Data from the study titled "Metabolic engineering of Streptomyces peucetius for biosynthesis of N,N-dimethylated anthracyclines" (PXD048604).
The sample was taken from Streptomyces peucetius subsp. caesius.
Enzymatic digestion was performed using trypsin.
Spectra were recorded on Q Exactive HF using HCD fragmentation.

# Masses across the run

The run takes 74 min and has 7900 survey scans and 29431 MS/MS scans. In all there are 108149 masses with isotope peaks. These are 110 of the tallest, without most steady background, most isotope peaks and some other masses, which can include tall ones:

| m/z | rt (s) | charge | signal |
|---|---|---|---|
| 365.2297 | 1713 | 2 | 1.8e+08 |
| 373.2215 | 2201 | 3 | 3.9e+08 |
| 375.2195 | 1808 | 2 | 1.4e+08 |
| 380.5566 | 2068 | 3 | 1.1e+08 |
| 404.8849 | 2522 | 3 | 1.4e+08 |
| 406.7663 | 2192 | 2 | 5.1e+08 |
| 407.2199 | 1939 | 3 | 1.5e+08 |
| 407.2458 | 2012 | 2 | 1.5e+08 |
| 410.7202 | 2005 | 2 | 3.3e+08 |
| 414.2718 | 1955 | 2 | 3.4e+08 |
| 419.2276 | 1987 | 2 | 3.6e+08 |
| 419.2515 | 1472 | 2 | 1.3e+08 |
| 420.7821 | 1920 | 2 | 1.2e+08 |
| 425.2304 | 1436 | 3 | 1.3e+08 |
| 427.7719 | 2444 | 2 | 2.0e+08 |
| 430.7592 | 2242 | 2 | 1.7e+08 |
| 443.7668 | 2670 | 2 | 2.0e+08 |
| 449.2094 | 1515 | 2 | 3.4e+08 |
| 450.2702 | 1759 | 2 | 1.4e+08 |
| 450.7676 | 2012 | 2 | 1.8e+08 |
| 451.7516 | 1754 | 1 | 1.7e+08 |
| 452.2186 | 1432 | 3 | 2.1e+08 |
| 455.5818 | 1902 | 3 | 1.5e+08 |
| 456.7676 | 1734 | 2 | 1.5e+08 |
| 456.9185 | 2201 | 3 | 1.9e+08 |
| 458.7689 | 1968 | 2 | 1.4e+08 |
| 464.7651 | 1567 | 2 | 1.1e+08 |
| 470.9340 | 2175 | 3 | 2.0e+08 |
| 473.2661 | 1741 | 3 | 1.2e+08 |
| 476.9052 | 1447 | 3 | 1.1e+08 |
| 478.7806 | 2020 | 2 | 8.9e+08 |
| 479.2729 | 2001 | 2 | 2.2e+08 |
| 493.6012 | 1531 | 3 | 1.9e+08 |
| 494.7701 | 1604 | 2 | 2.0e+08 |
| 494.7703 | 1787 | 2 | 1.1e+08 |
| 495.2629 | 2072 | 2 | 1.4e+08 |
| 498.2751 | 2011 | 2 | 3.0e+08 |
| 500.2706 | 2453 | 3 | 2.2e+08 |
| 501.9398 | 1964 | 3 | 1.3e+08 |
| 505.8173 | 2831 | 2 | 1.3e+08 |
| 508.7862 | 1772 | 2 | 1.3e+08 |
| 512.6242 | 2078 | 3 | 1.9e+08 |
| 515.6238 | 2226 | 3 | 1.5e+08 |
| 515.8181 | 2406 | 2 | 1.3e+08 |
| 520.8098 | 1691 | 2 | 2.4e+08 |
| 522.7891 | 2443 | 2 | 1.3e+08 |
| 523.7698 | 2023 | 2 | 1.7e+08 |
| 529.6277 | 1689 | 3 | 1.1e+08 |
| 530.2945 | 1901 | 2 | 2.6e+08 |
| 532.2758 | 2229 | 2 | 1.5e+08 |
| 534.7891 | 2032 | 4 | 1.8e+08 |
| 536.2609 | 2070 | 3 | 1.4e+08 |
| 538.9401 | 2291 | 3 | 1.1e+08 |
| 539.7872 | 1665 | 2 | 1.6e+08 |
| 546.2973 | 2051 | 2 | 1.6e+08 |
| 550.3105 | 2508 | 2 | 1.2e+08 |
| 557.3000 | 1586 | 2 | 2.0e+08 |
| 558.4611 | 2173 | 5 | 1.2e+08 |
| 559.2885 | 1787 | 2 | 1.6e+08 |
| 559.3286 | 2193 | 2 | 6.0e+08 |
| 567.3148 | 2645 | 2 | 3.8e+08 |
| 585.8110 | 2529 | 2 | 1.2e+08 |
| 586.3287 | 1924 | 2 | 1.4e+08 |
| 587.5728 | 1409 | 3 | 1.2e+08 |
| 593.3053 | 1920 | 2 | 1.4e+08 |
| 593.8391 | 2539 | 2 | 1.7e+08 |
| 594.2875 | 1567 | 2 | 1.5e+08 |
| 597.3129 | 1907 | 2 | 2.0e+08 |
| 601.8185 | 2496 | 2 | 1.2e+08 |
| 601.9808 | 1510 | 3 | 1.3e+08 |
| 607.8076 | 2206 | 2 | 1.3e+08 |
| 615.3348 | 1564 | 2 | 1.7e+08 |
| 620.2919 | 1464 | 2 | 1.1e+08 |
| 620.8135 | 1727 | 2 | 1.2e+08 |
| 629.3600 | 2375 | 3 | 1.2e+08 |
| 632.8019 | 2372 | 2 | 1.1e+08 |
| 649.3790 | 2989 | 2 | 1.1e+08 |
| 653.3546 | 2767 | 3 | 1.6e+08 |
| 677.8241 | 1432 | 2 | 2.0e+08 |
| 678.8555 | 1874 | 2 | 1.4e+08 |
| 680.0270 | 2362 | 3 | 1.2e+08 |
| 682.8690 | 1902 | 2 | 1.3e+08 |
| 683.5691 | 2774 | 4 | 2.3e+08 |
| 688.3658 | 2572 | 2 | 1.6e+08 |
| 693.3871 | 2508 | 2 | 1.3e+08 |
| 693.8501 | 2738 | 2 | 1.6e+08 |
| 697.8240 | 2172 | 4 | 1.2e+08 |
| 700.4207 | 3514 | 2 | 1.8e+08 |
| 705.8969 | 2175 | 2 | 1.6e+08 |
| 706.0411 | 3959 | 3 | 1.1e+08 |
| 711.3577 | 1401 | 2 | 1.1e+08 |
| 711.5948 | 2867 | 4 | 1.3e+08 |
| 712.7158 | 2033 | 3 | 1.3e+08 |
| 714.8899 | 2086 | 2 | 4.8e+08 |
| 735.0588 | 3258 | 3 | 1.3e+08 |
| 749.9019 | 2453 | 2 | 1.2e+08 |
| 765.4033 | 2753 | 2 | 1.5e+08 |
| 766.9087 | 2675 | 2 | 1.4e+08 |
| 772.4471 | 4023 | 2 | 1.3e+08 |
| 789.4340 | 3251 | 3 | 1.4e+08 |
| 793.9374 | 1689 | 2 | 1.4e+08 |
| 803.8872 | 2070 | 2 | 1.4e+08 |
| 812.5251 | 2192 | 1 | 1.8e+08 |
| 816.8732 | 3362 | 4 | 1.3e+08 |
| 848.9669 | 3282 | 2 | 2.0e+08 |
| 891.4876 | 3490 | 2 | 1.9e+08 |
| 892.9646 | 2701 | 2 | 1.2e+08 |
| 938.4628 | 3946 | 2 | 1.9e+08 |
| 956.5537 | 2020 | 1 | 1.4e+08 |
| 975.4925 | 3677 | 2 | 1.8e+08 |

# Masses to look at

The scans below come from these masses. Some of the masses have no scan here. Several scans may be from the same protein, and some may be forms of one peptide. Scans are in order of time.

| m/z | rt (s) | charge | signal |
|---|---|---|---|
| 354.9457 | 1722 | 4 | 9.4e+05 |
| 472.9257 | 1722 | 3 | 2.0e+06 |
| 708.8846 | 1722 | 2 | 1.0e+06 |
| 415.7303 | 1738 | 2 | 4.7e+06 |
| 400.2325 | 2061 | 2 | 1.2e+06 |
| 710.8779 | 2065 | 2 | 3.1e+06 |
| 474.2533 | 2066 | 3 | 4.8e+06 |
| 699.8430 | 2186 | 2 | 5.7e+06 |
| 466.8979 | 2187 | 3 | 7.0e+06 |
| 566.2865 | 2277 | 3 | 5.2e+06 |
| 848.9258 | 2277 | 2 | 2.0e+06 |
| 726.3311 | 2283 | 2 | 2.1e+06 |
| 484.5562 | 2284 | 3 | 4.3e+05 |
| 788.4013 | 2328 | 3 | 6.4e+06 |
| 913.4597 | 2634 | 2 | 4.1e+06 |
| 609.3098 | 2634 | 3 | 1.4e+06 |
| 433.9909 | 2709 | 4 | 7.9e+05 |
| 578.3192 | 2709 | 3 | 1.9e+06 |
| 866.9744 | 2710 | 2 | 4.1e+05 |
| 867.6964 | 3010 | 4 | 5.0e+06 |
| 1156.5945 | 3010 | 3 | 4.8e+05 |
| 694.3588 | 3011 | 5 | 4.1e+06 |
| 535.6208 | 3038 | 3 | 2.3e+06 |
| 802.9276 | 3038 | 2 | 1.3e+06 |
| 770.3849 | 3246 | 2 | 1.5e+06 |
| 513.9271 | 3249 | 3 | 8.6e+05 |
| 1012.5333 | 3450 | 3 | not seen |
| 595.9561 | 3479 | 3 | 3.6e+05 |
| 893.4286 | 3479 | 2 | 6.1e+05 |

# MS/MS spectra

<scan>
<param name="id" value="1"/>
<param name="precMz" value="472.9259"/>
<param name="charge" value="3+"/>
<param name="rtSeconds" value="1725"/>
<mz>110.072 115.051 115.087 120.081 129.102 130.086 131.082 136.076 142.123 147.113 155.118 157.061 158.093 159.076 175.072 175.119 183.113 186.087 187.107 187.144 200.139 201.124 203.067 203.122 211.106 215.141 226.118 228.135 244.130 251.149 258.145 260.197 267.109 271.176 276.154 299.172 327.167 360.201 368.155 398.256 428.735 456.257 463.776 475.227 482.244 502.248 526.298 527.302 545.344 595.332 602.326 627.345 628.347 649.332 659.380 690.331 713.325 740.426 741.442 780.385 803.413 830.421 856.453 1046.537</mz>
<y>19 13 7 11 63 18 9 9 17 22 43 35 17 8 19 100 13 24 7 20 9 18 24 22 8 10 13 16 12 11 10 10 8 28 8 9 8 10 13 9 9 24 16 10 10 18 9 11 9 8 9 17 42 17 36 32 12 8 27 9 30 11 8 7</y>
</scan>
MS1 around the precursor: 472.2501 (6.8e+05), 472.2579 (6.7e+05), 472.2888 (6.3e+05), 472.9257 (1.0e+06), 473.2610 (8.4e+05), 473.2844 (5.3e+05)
Annotated peaks: y1 +R (175.119); y6 (690.331); y7 +L (803.413); y9 +DK (1046.537); b2 +IT (215.141); y1-NH3 (158.093); a2 (187.144); int. LGG (228.135); int. TGV (258.145); Imm-H (110.072); Imm-Y (136.076)
Interpretation: ITGVDKLGGYTHR
Match confidence: 0.90

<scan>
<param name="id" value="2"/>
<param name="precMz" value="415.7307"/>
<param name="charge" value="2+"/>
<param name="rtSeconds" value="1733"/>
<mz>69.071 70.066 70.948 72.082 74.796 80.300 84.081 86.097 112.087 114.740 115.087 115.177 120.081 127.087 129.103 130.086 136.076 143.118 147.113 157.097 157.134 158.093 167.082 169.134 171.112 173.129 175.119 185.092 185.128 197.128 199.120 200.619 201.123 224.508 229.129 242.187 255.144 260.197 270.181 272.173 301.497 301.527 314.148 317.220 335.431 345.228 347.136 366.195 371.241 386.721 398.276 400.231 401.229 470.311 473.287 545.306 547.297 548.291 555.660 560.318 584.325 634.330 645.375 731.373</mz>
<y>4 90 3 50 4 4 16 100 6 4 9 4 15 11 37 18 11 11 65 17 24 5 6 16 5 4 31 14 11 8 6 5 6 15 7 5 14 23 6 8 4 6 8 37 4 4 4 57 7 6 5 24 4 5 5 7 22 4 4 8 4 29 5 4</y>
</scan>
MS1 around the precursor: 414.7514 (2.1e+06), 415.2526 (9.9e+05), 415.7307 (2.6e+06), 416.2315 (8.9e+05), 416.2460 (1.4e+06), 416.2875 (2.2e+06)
Annotated peaks: y1 +R (175.119); y3 +PQ (400.231); y4 +F (547.297); y5 +S (634.330); y6²⁺ +P (366.195); b2 +VP (197.128); y1-NH3 (158.093); a2 (169.134); Imm-P (70.066); Imm-V (72.082); Imm-R-NH3 (112.087); Imm-F (120.081)
Interpretation: VPSFPQR
Match confidence: 0.98

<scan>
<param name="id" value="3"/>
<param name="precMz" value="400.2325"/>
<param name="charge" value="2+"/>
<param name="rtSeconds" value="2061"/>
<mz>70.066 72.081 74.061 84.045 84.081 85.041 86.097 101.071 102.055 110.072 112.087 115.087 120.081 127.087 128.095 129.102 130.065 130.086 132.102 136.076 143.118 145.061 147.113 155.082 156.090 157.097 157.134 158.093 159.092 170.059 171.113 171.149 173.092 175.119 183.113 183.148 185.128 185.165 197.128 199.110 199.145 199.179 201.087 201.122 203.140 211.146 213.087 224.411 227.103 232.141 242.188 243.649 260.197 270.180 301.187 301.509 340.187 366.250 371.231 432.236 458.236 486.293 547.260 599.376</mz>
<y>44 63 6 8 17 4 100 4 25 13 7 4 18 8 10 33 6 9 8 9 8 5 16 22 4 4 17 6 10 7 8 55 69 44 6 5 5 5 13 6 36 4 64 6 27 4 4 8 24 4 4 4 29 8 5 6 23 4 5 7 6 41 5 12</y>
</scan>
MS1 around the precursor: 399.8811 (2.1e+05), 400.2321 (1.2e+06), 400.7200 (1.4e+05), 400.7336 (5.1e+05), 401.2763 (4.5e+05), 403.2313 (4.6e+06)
Annotated peaks: y1 +K (147.113); y2 +L (260.197); y4 +PE (486.293); y4²⁺ (243.649); y5 +L (599.376); b2 +AE (201.087); y1-H2O (129.102); y1-NH3 (130.086); y2-H2O (242.188); y3-H2O (371.231); a2 (173.092); int. ELP (340.187); Imm-P (70.066); Imm-E-H2O (84.045); Imm-K-NH3 (84.081); Imm-L/I (86.097); Imm-E (102.055)
Interpretation: AELPELK
Match confidence: 0.90

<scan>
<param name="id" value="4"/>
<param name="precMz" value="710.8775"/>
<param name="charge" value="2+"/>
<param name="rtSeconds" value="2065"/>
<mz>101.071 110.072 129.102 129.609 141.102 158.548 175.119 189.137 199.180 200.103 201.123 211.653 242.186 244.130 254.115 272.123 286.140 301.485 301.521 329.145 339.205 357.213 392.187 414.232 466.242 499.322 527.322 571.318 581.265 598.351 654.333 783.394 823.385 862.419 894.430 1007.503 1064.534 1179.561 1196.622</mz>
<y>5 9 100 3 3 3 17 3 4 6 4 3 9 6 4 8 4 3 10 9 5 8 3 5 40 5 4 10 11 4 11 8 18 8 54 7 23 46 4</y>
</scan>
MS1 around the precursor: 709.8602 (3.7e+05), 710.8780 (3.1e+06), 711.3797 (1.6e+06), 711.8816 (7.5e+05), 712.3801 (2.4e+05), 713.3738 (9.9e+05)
Annotated peaks: y1 +R (175.119); y4 +GYA (466.242); y5 +D (581.265); y7 +LE (823.385); y8 +A (894.430); y9 +I (1007.503); y10 +G (1064.534); y11 +D (1179.561); y12²⁺ +K (654.333); b2 +LK (242.186); b3 +D (357.213); b4 +G (414.232); b5 +I (527.322); b6 +A (598.351); y3-NH3 (392.187); b3-H2O (339.205); a5 (499.322); int. KD (244.130); int. DGI (286.140)
Interpretation: LKDGIALEDGYAR
Match confidence: 0.99

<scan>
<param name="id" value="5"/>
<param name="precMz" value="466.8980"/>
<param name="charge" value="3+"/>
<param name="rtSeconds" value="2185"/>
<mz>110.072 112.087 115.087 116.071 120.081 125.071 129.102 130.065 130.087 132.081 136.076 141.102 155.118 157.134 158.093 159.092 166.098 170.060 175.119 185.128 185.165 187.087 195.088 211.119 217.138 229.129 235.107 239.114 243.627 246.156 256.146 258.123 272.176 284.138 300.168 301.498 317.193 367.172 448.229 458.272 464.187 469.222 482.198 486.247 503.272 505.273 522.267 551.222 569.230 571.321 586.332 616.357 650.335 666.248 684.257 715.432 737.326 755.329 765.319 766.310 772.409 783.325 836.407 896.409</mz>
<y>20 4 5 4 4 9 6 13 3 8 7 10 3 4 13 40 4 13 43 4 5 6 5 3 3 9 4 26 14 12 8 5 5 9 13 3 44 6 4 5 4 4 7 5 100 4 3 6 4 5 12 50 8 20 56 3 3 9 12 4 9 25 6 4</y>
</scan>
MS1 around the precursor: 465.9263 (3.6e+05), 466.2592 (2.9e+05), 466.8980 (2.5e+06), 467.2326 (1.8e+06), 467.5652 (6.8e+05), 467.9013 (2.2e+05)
Annotated peaks: y1 +R (175.119); y2 +A (246.156); y3 +A (317.193); y4 +W (503.272); y5 +L (616.357); b2 +HT (239.114); b4 +AG (367.172); b5 +D (482.198); b6 +S (569.230); b7 +D (684.257); b8 +V (783.325); b9 +L (896.409); y1-NH3 (158.093); y2-NH3 (229.129); y3-NH3 (300.168); y4-NH3 (486.247); y4-NH3²⁺ (243.627); b5-H2O (464.187); b6-H2O (551.222); b7-H2O (666.248); b8-H2O (765.319); a2 (211.119); a8 (755.329); int. WA (258.123); Imm-H (110.072); Imm-R-NH3 (112.087); Imm-W (159.092)
Interpretation: HTAGDSDVLWAAR
Match confidence: 0.99

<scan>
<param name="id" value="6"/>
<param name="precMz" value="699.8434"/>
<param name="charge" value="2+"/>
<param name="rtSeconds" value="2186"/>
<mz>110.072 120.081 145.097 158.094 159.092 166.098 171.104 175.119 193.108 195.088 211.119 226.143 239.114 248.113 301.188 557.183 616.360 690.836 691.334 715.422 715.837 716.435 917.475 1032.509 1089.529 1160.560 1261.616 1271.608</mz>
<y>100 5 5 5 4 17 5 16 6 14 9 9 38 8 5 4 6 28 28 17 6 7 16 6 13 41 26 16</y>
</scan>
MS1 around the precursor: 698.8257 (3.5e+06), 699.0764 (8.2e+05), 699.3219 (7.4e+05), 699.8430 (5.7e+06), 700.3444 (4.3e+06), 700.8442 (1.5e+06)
The same neutral mass as scan 5, in a different charge state and at about the same time. Recurring here: scan 5's b2, y1 and y5.
Annotated peaks: y1 +R (175.119); y5 (616.360); y6 +V (715.422); y8 +SD (917.475); y9 +D (1032.509); y10 +G (1089.529); y11 +A (1160.560); y12 +T (1261.616); b2 +HT (239.114); y1-NH3 (158.094); a2 (211.119); precursor-H2O²⁺ (690.836); precursor-NH3²⁺ (691.334); Imm-H (110.072); Imm-W (159.092)
Interpretation: HTAGDSDVLWAAR
Match confidence: 0.99

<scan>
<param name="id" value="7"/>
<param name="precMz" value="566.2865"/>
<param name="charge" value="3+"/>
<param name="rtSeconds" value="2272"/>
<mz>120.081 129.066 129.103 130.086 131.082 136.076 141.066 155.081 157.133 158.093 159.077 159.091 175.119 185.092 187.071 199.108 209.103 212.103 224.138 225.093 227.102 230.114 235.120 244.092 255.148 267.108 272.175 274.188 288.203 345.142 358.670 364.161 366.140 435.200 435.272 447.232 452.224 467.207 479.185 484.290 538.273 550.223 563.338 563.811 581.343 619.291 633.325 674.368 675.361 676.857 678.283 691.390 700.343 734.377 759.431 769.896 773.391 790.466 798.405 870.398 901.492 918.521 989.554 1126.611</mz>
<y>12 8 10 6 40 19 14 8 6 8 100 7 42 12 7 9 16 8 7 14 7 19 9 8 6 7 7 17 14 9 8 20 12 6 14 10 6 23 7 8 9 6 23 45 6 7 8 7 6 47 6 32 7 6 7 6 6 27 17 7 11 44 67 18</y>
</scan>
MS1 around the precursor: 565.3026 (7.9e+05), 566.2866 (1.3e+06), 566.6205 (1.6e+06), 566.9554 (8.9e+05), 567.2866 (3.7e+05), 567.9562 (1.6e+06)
Annotated peaks: y1 +R (175.119); y2 +L (288.203); y3 +F (435.272); y4 +Q (563.338); y5 +Q (691.390); y6 +V (790.466); y7 +Q (918.521); y8 +A (989.554); y9 +H (1126.611); y9²⁺ (563.811); y11²⁺ +PE (676.857); y12²⁺ +D (734.377); y13²⁺ +A (769.896); y14²⁺ +G (798.405); b2 +TG (159.077); b3 +A (230.114); b4 +D (345.142); y1-NH3 (158.093); y5-NH3 (674.368); y7-NH3 (901.492); b2-H2O (141.066); b3-H2O (212.103); a2 (131.082); int. GA (129.066); int. AD (187.071); int. PE-CO (199.108); int. HA (209.103); int. PE (227.102); int. GAD (244.092); int. EH (267.108); int. PEH (364.161); int. PEHA (435.200); Imm-F (120.081)
Interpretation: TGADPEHAQVQQFLR
Match confidence: 0.99

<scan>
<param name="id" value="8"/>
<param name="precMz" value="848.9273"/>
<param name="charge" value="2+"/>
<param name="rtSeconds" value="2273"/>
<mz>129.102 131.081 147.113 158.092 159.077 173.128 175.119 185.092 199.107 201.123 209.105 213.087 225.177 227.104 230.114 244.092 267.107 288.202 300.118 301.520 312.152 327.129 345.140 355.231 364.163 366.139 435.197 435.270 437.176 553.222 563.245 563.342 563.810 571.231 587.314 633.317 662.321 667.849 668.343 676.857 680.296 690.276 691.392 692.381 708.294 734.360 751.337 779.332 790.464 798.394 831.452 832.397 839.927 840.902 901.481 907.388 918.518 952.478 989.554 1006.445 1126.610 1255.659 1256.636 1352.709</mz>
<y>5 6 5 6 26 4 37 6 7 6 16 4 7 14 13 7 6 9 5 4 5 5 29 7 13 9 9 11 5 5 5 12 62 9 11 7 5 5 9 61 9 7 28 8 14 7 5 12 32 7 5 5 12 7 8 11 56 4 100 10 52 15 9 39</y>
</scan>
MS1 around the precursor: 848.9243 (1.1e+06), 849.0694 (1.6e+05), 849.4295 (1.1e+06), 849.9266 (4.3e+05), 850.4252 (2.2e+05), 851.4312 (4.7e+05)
The same neutral mass as scan 7, in a different charge state and at about the same time. The peaks in common include scan 7's y5, y6, y7, y8, y9, y9²⁺, y11²⁺ and y14²⁺.
Annotated peaks: y1 +R (175.119); y2 +L (288.202); y3 +F (435.270); y5 +QQ (691.392); y6 +V (790.464); y7 +Q (918.518); y8 +A (989.554); y9 +H (1126.610); y9²⁺ (563.810); y10 +E (1255.659); y11 +P (1352.709); y11²⁺ (676.857); y14²⁺ +GAD (798.394); b2 +TG (159.077); b3 +A (230.114); b4 +D (345.140); b6 +PE (571.231); b7 +H (708.294); b8 +A (779.332); b9 +Q (907.388); y1-NH3 (158.092); y7-NH3 (901.481); y11-H2O²⁺ (667.849); y11-NH3²⁺ (668.343); b4-H2O (327.129); b6-H2O (553.222); b7-H2O (690.276); a2 (131.081); a7 (680.296); a8 (751.337); precursor-H2O²⁺ (839.927); int. DP-CO (185.092); int. PE-CO (199.107); int. HA (209.105); int. DP (213.087); int. PE (227.104); int. GAD (244.092); int. EH (267.107); int. PEH (364.163); int. PEHA (435.197); int. PEHAQV (662.321)
Interpretation: TGADPEHAQVQQFLR
Match confidence: 0.99

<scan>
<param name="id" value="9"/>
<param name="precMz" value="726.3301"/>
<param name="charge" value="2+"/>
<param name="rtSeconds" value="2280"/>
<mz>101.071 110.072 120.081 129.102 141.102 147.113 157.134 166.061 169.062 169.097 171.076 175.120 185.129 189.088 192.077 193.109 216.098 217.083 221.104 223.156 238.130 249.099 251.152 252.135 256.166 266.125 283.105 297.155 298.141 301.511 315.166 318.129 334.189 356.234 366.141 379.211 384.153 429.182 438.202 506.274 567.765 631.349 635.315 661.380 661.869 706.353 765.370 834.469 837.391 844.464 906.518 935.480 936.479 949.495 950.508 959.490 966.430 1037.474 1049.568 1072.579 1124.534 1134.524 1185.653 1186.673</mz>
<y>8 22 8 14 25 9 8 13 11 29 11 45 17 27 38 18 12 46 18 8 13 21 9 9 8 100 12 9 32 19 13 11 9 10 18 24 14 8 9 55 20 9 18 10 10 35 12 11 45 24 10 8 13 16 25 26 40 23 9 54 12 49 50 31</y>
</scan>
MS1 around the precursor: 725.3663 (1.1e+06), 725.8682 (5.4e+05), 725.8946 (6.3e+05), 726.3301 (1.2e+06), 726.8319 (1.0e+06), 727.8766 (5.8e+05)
Annotated peaks: y1 +R (175.120); y4 +PSF (506.274); y5 +E (635.315); y6 +A (706.353); y7 +M (837.391); y8 +E (966.430); y9 +A (1037.474); y10 +P (1134.524); y10²⁺ (567.765); b2 +SE (217.083); b3 +T (318.129); a2 (189.088); int. PAE (298.141); int. PAEM (429.182); Imm-F (120.081)
Interpretation: SETPAEMAEPSFR
Match confidence: 0.99

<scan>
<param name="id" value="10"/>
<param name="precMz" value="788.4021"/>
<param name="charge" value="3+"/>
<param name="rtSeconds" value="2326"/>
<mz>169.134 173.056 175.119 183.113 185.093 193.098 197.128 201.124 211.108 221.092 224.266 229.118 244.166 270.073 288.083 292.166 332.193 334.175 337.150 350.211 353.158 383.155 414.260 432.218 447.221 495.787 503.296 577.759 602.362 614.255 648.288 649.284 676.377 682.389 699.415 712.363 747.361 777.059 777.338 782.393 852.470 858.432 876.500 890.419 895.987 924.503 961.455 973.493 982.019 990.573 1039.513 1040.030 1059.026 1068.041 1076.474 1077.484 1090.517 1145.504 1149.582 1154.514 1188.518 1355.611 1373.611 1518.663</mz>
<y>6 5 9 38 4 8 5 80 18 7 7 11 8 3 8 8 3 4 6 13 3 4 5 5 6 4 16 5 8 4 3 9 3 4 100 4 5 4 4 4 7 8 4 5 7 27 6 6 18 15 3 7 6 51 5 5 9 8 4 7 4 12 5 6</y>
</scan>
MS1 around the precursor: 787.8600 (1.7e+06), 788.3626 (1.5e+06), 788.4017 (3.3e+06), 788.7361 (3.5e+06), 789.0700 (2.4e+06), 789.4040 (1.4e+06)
Annotated peaks: nothing assigned
Interpretation: not identified

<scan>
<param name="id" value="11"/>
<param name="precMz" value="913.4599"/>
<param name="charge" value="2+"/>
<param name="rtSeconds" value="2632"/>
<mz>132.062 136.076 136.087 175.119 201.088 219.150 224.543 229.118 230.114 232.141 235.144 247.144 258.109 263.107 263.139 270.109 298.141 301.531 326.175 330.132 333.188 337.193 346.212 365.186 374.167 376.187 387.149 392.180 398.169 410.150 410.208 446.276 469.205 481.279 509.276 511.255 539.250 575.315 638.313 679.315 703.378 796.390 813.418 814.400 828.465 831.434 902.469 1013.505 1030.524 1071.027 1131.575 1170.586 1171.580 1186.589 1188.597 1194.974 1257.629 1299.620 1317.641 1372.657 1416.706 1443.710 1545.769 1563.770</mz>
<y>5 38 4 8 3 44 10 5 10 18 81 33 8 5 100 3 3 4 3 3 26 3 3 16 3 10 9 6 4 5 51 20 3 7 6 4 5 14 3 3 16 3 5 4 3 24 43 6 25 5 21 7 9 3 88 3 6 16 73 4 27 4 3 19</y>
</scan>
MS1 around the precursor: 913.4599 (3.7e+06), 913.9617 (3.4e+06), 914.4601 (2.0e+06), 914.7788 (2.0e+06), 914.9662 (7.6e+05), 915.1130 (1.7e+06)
Annotated peaks: y1 +R (175.119); y2 +G (232.141); y3 +T (333.188); y4 +L (446.276); y5 +E (575.315); y6 +Q (703.378); y7 +Q (831.434); y8 +A (902.469); y9 +Q (1030.524); y10 +T (1131.575); y11 +G (1188.597); y12 +E (1317.641); y13 +V (1416.706); y14 +F (1563.770); b2 +YV (263.139); b3 +F (410.208); b4 +V (509.276); b5 +E (638.313); b7 +GT (796.390); y7-H2O (813.418); y7-NH3 (814.400); y9-NH3 (1013.505); y11-H2O (1170.586); y11-NH3 (1171.580); y12-H2O (1299.620); y14-H2O (1545.769); a2 (235.144); a4 (481.279); int. VF-CO (219.150); int. VE (229.118); int. TQ (230.114); int. VF (247.144); int. QE (258.109); int. VFV (346.212); int. FVE (376.187); Imm-Y (136.076)
Interpretation: YVFVEGTQAQQELTGR
Match confidence: 0.99

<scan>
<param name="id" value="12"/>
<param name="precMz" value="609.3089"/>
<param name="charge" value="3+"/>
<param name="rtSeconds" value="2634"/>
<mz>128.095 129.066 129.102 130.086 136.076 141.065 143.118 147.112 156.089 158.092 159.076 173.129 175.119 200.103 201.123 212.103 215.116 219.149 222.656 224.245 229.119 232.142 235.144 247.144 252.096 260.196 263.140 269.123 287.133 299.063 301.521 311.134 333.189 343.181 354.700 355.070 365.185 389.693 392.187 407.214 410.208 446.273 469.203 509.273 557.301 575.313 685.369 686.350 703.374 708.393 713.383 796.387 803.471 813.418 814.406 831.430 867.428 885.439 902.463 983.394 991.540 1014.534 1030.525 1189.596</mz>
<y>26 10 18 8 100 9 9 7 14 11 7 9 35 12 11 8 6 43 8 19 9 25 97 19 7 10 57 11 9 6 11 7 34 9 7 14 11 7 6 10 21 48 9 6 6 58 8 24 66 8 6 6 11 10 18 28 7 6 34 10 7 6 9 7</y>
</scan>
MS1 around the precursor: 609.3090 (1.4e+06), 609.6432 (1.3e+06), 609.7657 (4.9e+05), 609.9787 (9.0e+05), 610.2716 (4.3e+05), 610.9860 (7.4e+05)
The same neutral mass as scan 11, in a different charge state and at about the same time. Recurring here: that scan's y2, y3, y4, y5, y6, y7, y8 and y9.
Annotated peaks: y1 +R (175.119); y2 +G (232.142); y3 +T (333.189); y4 +L (446.273); y5 +E (575.313); y6 +Q (703.374); y7 +Q (831.430); y8 +A (902.463); y9 +Q (1030.525); b2 +YV (263.140); b3 +F (410.208); b4 +V (509.273); b7 +EGT (796.387); y1-NH3 (158.092); y2-NH3 (215.116); y5-H2O (557.301); y6-H2O (685.369); y6-NH3 (686.350); y6-H2O²⁺ (343.181); y7-H2O (813.418); y7-NH3 (814.406); y7-H2O²⁺ (407.214); y8-NH3 (885.439); a2 (235.144); int. GT-H2O (141.065); int. GT (159.076); int. QA (200.103); int. VE-CO (201.123); int. VF-CO (219.149); int. VE (229.119); int. VF (247.144); int. GTQ-H2O (269.123); int. GTQ (287.133); Imm-Y (136.076)
Interpretation: YVFVEGTQAQQELTGR
Match confidence: 0.99

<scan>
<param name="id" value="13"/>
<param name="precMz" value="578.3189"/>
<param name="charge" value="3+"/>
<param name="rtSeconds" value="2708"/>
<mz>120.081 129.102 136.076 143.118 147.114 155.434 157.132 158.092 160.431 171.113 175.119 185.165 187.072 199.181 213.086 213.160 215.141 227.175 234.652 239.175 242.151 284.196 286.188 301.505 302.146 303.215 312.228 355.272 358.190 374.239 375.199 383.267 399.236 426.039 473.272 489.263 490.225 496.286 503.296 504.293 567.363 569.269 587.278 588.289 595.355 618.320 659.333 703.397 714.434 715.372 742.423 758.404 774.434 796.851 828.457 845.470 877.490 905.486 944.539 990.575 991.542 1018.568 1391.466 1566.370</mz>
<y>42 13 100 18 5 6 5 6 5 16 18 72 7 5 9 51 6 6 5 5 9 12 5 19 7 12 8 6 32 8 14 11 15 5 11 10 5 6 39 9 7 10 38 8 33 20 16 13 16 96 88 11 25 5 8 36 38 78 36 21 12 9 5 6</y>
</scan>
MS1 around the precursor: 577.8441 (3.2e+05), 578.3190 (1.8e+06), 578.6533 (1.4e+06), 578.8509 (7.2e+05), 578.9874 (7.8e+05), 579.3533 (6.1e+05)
Annotated peaks: y1 +K (147.114); y2 +R (303.215); y4 +AE (503.296); y5 +D (618.320); y6 +P (715.372); y6²⁺ (358.190); y7 +I (828.457); b3 +RLE (399.236); b4 +P (496.286); b5 +V (595.355); b6 +F (742.423); b7 +Y (905.486); b8 +I (1018.568); y1-H2O (129.102); y2-NH3 (286.188); a5 (567.363); a7 (877.490); a8 (990.575); int. DA (187.072); int. PD (213.086); int. PDAER (569.269); Imm-F (120.081); Imm-Y (136.076)
Interpretation: RLEPVFYIPDAERK
Match confidence: 0.99
Likely co-fragmented peptide: GLLLVGEPGTAK, 2+, precursor 577.84. Ions: b2 (171.113); b3 (284.196); y5 (473.272); y7 (659.333); y8 (758.404)

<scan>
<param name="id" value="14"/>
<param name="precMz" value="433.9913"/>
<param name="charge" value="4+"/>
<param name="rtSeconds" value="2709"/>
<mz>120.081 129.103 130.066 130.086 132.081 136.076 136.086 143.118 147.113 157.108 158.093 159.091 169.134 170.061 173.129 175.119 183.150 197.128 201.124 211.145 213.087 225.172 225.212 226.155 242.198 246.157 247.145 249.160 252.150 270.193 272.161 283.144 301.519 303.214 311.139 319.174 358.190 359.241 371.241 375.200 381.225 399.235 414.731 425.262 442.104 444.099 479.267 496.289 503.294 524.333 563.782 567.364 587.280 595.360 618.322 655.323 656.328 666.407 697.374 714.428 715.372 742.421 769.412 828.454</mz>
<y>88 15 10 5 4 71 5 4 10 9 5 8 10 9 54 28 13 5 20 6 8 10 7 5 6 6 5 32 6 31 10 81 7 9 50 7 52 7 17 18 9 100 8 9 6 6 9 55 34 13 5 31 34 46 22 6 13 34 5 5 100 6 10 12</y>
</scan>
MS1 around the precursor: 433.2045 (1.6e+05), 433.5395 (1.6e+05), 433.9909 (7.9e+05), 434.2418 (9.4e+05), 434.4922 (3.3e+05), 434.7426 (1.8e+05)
The same neutral mass as scan 13, at another charge and at about the same time. The peaks in common include that scan's b6, y1, y2, y4, y5, y6, y6²⁺ and y7.
Annotated peaks: y1 +K (147.113); y2 +R (303.214); y4 +AE (503.294); y4²⁺ (252.150); y5 +D (618.322); y6 +P (715.372); y6²⁺ (358.190); y7 +I (828.454); y7²⁺ (414.731); b2 +RL (270.193); b3 +E (399.235); b4 +P (496.289); b5 +V (595.360); b6 +F (742.421); y1-H2O (129.103); y1-NH3 (130.086); b3-H2O (381.225); b4-NH3 (479.267); a2 (242.198); a3 (371.241); a5 (567.364); a6 (714.428); int. PV-CO (169.134); int. IP-CO (183.150); int. PV (197.128); int. IP (211.145); int. PD (213.087); int. VF (247.145); int. FY-CO (283.144); int. FY (311.139); Imm-F (120.081); Imm-Y (136.076)
Interpretation: RLEPVFYIPDAERK
Match confidence: 0.99

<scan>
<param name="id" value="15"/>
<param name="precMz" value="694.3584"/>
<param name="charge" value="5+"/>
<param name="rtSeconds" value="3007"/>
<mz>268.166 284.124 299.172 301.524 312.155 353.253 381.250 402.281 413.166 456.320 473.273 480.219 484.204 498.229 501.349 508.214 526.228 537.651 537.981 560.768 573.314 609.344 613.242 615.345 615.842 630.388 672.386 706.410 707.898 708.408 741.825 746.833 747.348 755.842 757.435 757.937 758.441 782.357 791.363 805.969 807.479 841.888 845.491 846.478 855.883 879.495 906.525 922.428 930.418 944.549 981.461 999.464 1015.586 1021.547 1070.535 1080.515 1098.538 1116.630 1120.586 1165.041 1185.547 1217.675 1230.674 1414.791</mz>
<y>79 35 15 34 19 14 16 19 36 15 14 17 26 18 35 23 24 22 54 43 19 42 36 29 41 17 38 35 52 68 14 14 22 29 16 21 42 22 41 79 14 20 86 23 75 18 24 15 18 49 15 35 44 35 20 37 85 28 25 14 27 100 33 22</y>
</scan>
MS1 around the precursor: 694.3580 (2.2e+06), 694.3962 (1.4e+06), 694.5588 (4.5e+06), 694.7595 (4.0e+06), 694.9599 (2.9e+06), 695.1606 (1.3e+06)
Annotated peaks: y3 +VKR (402.281); y4 +V (501.349); y5 +E (630.388); y6 +Q (758.441); y7 +S (845.491); y8 +V (944.549); y9 +A (1015.586); y10 +T (1116.630); y11 +N (1230.674); y11²⁺ (615.842); y12²⁺ +I (672.386); y13 +A (1414.791); y13²⁺ (707.898); y14²⁺ +V (757.435); y15²⁺ +P (805.969); y15³⁺ (537.651); y16²⁺ +F (879.495); b5 (526.228); b8 +PAP (791.363); b10 +AH (999.464); b11 +V (1098.538); b15²⁺ (755.842); b17²⁺ +AE (855.883); b3-H2O (284.124); b5-H2O (508.214); b10-H2O (981.461); b11-H2O (1080.515); b15-H2O²⁺ (746.833); b16-H2O²⁺ (782.357); a5 (498.229); a11 (1070.535); int. PVA (268.166); int. AIN (299.172); int. VPD (312.155); int. PVAI (381.250); int. PDAE (413.166); int. PDAEA (484.204); int. PAPAHV (573.314); int. PDAEAE (613.242); y14²⁺ iso1 (757.937)
Interpretation: EATSHPAPAHVPDAEAEFPVAINTAVSQEVVKR
Match confidence: 0.99

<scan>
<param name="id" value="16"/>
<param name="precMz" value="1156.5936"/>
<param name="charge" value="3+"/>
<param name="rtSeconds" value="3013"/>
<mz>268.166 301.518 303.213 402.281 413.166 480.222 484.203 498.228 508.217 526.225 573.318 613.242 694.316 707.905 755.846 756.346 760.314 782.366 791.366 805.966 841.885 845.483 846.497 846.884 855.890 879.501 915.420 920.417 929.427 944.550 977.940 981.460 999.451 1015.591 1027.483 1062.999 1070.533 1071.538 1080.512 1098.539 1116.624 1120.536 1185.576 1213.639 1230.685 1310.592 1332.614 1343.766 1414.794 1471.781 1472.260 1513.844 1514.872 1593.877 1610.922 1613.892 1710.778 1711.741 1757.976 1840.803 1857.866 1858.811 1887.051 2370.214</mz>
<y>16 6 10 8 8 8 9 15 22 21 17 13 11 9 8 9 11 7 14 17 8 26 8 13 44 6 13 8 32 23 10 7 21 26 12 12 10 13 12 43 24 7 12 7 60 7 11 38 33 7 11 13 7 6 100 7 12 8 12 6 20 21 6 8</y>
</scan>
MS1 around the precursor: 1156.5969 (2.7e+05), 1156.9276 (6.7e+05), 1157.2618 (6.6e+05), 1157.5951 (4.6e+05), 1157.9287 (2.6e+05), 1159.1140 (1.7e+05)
Same neutral mass as scan 15, at another charge and at about the same time. Recurring here: that scan's y8, y9, y10, y11, y13, y13²⁺, y15²⁺ and y16²⁺.
Annotated peaks: y2 +KR (303.213); y3 +V (402.281); y7 (845.483); y8 +V (944.550); y9 +A (1015.591); y10 +T (1116.624); y11 +N (1230.685); y12 +I (1343.766); y13 +A (1414.794); y13²⁺ (707.905); y14 +V (1513.844); y15 +P (1610.922); y15²⁺ (805.966); y16 +F (1757.976); y16²⁺ (879.501); y17 +E (1887.051); y22 (2370.214); y28²⁺ (1471.781); b5 (526.225); b7 +PA (694.316); b8 +P (791.366); b10 +AH (999.451); b11 +V (1098.539); b13 +PD (1310.592); b15²⁺ +AE (755.846); b17 +AE (1710.778); b17²⁺ (855.890); b18 +F (1857.866); b18²⁺ (929.427); b19²⁺ +P (977.940); b20²⁺ +V (1027.483); b21²⁺ +A (1062.999); y11-NH3 (1213.639); y15-NH3 (1593.877); b5-H2O (508.217); b10-H2O (981.460); b11-H2O (1080.512); b16-H2O²⁺ (782.366); b17-H2O²⁺ (846.884); b18-H2O²⁺ (920.417); a5 (498.228); a11 (1070.533); int. PVA (268.166); int. PDAE (413.166); int. PDAEA (484.203); int. PAPAHV (573.318); int. PDAEAE (613.242); b15²⁺ iso1 (756.346); a11 iso1 (1071.538)
Interpretation: EATSHPAPAHVPDAEAEFPVAINTAVSQEVVKR
Match confidence: 0.99

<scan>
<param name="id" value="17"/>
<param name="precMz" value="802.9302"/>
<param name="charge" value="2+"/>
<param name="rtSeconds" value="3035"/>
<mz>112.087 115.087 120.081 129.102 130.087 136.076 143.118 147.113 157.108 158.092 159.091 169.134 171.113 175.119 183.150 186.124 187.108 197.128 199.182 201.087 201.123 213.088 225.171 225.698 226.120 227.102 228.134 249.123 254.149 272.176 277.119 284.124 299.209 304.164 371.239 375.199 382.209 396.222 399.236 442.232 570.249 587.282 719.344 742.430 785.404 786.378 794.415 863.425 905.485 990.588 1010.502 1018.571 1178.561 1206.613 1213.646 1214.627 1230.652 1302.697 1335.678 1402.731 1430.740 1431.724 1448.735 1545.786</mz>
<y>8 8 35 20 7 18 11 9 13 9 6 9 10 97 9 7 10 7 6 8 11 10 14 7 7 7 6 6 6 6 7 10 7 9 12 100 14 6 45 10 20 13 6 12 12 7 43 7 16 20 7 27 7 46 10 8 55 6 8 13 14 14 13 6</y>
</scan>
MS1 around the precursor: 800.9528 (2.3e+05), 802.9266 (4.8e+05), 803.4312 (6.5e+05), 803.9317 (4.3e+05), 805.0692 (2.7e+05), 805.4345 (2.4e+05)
Against scan 13, the neutral mass is about 128.09 Da lighter. The peaks in common include scan 13's b3, b6, b7 and b8. Moved by the same mass: scan 13's y4 to 375.199 (y3 here), y6 to 587.282 (y5 here).
Annotated peaks: y1 +R (175.119); y2 +E (304.164); y3 +A (375.199); y5 +PD (587.282); y7 +YI (863.425); y8 +F (1010.502); y10 +PV (1206.613); y11 +E (1335.678); y12 +L (1448.735); b3 +RLE (399.236); b6 +PVF (742.430); b7 +Y (905.485); b8 +I (1018.571); b10 +PD (1230.652); b12 +AE (1430.740); y1-H2O (157.108); y1-NH3 (158.092); y5-NH3 (570.249); y12-NH3 (1431.724); b3-NH3 (382.209); b10-NH3 (1213.646); a3 (371.239); a12 (1402.731); precursor-NH3²⁺ (794.415); int. PV-CO (169.134); int. PV (197.128); int. AE (201.087); int. PD (213.088); int. EP (227.102); int. PDA (284.124); Imm-R-NH3 (112.087); Imm-F (120.081); Imm-Y (136.076)
Interpretation: RLEPVFYIPDAER
Match confidence: 0.99

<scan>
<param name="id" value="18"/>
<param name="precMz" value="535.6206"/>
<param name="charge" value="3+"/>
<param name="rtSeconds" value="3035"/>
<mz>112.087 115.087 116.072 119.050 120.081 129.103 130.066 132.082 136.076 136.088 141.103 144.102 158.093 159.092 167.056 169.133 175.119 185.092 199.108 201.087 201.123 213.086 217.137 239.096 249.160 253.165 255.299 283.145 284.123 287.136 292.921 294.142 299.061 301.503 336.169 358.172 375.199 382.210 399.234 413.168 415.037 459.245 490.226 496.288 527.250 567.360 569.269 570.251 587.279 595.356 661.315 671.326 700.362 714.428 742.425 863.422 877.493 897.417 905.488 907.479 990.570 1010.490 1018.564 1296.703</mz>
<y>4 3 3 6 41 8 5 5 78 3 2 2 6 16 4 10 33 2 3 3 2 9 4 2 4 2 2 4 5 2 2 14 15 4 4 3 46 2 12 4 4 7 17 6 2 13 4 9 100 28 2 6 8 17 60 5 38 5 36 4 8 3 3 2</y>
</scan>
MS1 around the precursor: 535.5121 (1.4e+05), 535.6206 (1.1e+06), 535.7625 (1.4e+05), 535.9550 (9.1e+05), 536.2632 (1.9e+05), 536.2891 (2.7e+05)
Same neutral mass as scan 17, at another charge and at about the same time. Recurring here: scan 17's b6, b7, b8, y1, y3, y5, y7 and y8.
Annotated peaks: y1 +R (175.119); y3 +AE (375.199); y4 +D (490.226); y5 +P (587.279); y5²⁺ (294.142); y6 +I (700.362); y7 +Y (863.422); y8 +F (1010.490); b3 +RLE (399.234); b4 +P (496.288); b5 +V (595.356); b6 +F (742.425); b7 +Y (905.488); b8 +I (1018.564); y1-NH3 (158.093); y2-NH3 (287.136); y3-NH3 (358.172); y5-H2O (569.269); y5-NH3 (570.251); b2-NH3 (253.165); b3-NH3 (382.210); a5 (567.360); a6 (714.428); a7 (877.493); a8 (990.570); int. PD-CO (185.092); int. AE (201.087); int. PD (213.086); int. PDA (284.123); int. PDAE (413.168); Imm-R-NH3 (112.087); Imm-F (120.081); Imm-Y (136.076)
Interpretation: RLEPVFYIPDAER
Match confidence: 0.99

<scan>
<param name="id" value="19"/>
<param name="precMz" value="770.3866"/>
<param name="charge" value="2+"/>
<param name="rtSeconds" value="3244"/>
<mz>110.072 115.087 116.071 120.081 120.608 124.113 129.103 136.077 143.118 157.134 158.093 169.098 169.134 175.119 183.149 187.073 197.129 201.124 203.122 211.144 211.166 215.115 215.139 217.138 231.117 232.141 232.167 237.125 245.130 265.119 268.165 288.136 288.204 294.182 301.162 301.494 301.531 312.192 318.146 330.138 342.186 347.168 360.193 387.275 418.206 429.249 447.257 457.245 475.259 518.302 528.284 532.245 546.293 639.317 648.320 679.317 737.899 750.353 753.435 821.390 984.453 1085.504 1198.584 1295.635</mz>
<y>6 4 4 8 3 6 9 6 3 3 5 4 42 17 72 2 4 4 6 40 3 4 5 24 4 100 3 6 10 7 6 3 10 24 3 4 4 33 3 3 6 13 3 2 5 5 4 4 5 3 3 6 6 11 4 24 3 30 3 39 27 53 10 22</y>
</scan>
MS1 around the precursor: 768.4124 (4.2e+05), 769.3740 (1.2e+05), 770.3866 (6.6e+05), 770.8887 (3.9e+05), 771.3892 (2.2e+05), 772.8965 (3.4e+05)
Annotated peaks: y1 +R (175.119); y2 +G (232.141); y3 +N(+0.98) (347.168); y4 +A (418.206); y5 +N (532.245); y6 +F (679.317); y7 +A (750.353); y8 +A (821.390); y9 +Y (984.453); y10 +T (1085.504); y11 +L (1198.584); y12 +P (1295.635); y12²⁺ (648.320); b2 +LM (245.130); b3 +P (342.186); y1-NH3 (158.093); y2-NH3 (215.115); y3-NH3 (330.138); y12-H2O²⁺ (639.317); a2 (217.138); int. PL-CO (183.149); int. AN(+0.98) (187.073); int. LT-H2O (197.129); int. PL (211.144); int. LT (215.139); int. TY-CO (237.125); int. TY (265.119); int. PLT-H2O (294.182); int. PLT (312.192); int. PLTYA (546.293); Imm-F (120.081); Imm-Y (136.077)
Interpretation: LMPLTYAAFNAN(+0.98)GR
Match confidence: 0.99

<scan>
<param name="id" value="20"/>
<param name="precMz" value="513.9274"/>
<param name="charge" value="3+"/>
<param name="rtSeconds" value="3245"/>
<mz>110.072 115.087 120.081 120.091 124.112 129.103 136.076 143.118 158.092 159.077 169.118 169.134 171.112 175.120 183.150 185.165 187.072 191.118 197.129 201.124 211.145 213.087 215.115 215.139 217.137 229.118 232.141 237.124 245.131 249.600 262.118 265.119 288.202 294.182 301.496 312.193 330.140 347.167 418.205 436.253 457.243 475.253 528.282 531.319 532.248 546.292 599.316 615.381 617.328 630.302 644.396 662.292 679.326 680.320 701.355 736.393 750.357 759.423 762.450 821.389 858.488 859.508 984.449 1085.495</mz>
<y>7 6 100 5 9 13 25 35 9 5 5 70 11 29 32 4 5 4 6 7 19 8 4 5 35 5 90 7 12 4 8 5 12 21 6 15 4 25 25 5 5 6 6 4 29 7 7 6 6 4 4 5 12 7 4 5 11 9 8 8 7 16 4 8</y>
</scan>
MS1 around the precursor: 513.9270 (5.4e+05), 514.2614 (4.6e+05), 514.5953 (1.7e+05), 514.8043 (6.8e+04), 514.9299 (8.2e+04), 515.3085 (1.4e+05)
The same neutral mass as scan 19, in a different charge state and at about the same time. Shared peaks include that scan's y3, y4, y5, y6, y7, y8, y9 and y10.
Annotated peaks: y1 +R (175.120); y2 +G (232.141); y3 +N(+0.98) (347.167); y4 +A (418.205); y5 +N (532.248); y6 +F (679.326); y7 +A (750.357); y8 +A (821.389); y9 +Y (984.449); y10 +T (1085.495); b2 +LM (245.131); y1-NH3 (158.092); y2-NH3 (215.115); y3-NH3 (330.140); y6-NH3 (662.292); a2 (217.137); int. AN(+0.98)-CO (159.077); int. PL-CO (183.150); int. AN(+0.98) (187.072); int. LT-H2O (197.129); int. PL (211.145); int. LT (215.139); int. TY-CO (237.124); int. FN (262.118); int. TY (265.119); int. PLT-H2O (294.182); int. PLT (312.193); int. PLTY (475.253); int. PLTYA (546.292); int. PLTYAA (617.328); Imm-F (120.081); Imm-Y (136.076)
Interpretation: LMPLTYAAFNAN(+0.98)GR
Match confidence: 0.99

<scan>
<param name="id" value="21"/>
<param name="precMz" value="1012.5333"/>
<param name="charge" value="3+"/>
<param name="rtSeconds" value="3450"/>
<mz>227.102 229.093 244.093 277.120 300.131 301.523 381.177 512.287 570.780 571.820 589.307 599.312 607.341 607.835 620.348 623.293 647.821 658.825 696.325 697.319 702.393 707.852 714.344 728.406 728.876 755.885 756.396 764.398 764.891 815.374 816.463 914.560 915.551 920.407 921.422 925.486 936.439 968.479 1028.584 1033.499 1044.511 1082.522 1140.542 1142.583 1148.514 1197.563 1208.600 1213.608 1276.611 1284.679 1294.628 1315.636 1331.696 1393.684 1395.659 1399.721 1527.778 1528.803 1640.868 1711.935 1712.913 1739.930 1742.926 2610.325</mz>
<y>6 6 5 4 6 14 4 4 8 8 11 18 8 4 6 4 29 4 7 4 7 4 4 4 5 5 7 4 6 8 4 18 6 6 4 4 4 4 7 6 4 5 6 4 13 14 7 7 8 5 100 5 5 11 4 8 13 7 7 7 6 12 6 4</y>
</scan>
Annotated peaks: y4 (512.287); y5 +S (599.312); y6 +D (714.344); y7 +T (815.374); y10 +PEV (1140.542); y10²⁺ (570.780); y11 +G (1197.563); y12 +P (1294.628); y12²⁺ (647.821); y13 +V (1393.684); b5 (589.307); b6 +I (702.393); b8 +LV (914.560); b9 +N (1028.584); b10²⁺ +N (571.820); b11²⁺ +A (607.341); b13 +AD (1399.721); b14²⁺ +G (728.876); b15 +A (1527.778); b15²⁺ (764.398); b16 +L (1640.868); b17 +V (1739.930); y6-H2O (696.325); y6-NH3 (697.319); y12-H2O (1276.611); b15-NH3²⁺ (755.885); a17 (1711.935); int. PE (227.102); int. NN (229.093); int. ADG (244.093); int. NNA (300.131); int. PGPE (381.177)
Interpretation: FGRLDILVNNAADGALVPGPEVTDSHLDK as its M+2 isotope
Match confidence: 0.99

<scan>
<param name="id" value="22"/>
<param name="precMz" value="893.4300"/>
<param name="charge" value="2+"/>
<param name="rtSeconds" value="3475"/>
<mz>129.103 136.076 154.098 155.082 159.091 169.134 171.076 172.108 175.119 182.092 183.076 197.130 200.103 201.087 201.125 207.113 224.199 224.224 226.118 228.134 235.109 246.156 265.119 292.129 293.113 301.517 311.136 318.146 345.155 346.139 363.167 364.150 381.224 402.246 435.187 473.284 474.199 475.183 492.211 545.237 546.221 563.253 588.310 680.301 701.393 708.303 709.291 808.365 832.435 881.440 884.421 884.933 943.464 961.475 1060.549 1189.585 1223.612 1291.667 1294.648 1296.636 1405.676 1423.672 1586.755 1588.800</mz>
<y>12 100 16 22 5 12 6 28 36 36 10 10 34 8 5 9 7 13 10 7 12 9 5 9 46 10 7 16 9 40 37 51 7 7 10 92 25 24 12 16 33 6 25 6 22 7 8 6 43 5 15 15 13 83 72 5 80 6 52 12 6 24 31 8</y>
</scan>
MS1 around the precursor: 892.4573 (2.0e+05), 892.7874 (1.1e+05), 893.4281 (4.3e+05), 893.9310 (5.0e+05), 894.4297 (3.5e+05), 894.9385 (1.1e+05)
Annotated peaks: y1 +R (175.119); y2 +A (246.156); y4 +GV (402.246); y5 +A (473.284); y6 +D (588.310); y7 +L (701.393); y8 +M (832.435); y9 +E (961.475); y10 +V (1060.549); y11 +Y (1223.612); y12 +A (1294.648); y14 +YE (1586.755); b2 +QA (200.103); b3 +Y (363.167); b4 +E (492.211); y9-H2O (943.464); y13-H2O (1405.676); b2-H2O (182.092); b2-NH3 (183.076); b3-H2O (345.155); b3-NH3 (346.139); b4-H2O (474.199); b4-NH3 (475.183); b5-H2O (545.237); b5-NH3 (546.221); b6-H2O (708.303); a2 (172.108); precursor-H2O²⁺ (884.421); int. EA (201.087); int. AY-CO (207.113); int. AGV (228.134); int. AY (235.109); int. YE-CO (265.119); int. YE (293.113); int. AYE (364.150); int. AYEA (435.187); Imm-Y (136.076)
Interpretation: QAYEAYVEMLDAGVAR
Match confidence: 0.99

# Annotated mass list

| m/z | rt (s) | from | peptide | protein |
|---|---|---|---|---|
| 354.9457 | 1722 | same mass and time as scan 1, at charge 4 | ITGVDKLGGYTHR | - |
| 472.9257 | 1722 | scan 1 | ITGVDKLGGYTHR | - |
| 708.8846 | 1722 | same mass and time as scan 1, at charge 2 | ITGVDKLGGYTHR | - |
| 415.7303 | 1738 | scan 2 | VPSFPQR | thyX |
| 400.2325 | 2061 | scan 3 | AELPELK | - |
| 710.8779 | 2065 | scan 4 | LKDGIALEDGYAR | - |
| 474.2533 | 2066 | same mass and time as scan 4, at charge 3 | LKDGIALEDGYAR | - |
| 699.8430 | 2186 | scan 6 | HTAGDSDVLWAAR | thyX |
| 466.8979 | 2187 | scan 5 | HTAGDSDVLWAAR | thyX |
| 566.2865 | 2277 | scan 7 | TGADPEHAQVQQFLR | - |
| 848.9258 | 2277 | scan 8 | TGADPEHAQVQQFLR | - |
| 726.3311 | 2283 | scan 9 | SETPAEMAEPSFR | thyX |
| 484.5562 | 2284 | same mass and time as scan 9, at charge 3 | SETPAEMAEPSFR | thyX |
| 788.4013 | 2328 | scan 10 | not assigned | - |
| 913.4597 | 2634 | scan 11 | YVFVEGTQAQQELTGR | thyX |
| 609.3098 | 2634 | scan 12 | YVFVEGTQAQQELTGR | thyX |
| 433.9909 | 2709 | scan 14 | RLEPVFYIPDAERK | thyX |
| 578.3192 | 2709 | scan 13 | RLEPVFYIPDAERK | thyX |
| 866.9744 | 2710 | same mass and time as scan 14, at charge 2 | RLEPVFYIPDAERK | thyX |
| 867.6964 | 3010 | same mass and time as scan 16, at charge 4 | EATSHPAPAHVPDAEAEFPVAINTAVSQEVVKR | - |
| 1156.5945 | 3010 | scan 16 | EATSHPAPAHVPDAEAEFPVAINTAVSQEVVKR | - |
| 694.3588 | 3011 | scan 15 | EATSHPAPAHVPDAEAEFPVAINTAVSQEVVKR | - |
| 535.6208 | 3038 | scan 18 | RLEPVFYIPDAER | thyX |
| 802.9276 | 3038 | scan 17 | RLEPVFYIPDAER | thyX |
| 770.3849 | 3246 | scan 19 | LMPLTYAAFNAN(+0.98)GR | thyX |
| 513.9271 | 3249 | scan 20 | LMPLTYAAFNAN(+0.98)GR | thyX |
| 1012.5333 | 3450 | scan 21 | FGRLDILVNNAADGALVPGPEVTDSHLDK as its M+2 isotope | - |
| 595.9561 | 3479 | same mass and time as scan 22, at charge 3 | QAYEAYVEMLDAGVAR | thyX |
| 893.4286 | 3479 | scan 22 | QAYEAYVEMLDAGVAR | thyX |

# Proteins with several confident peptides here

- Scans 2, 5, 6, 9, 11, 12, 13, 14, 17, 18, 19, 20 and 22: 8 peptides of Flavin-dependent thymidylate synthase (thyX, A0ABY6IF17). These scans cover residues 2-14, 24-36, 108-121, 131-146, 154-169, 208-214 and 230-243 of its 246 residues.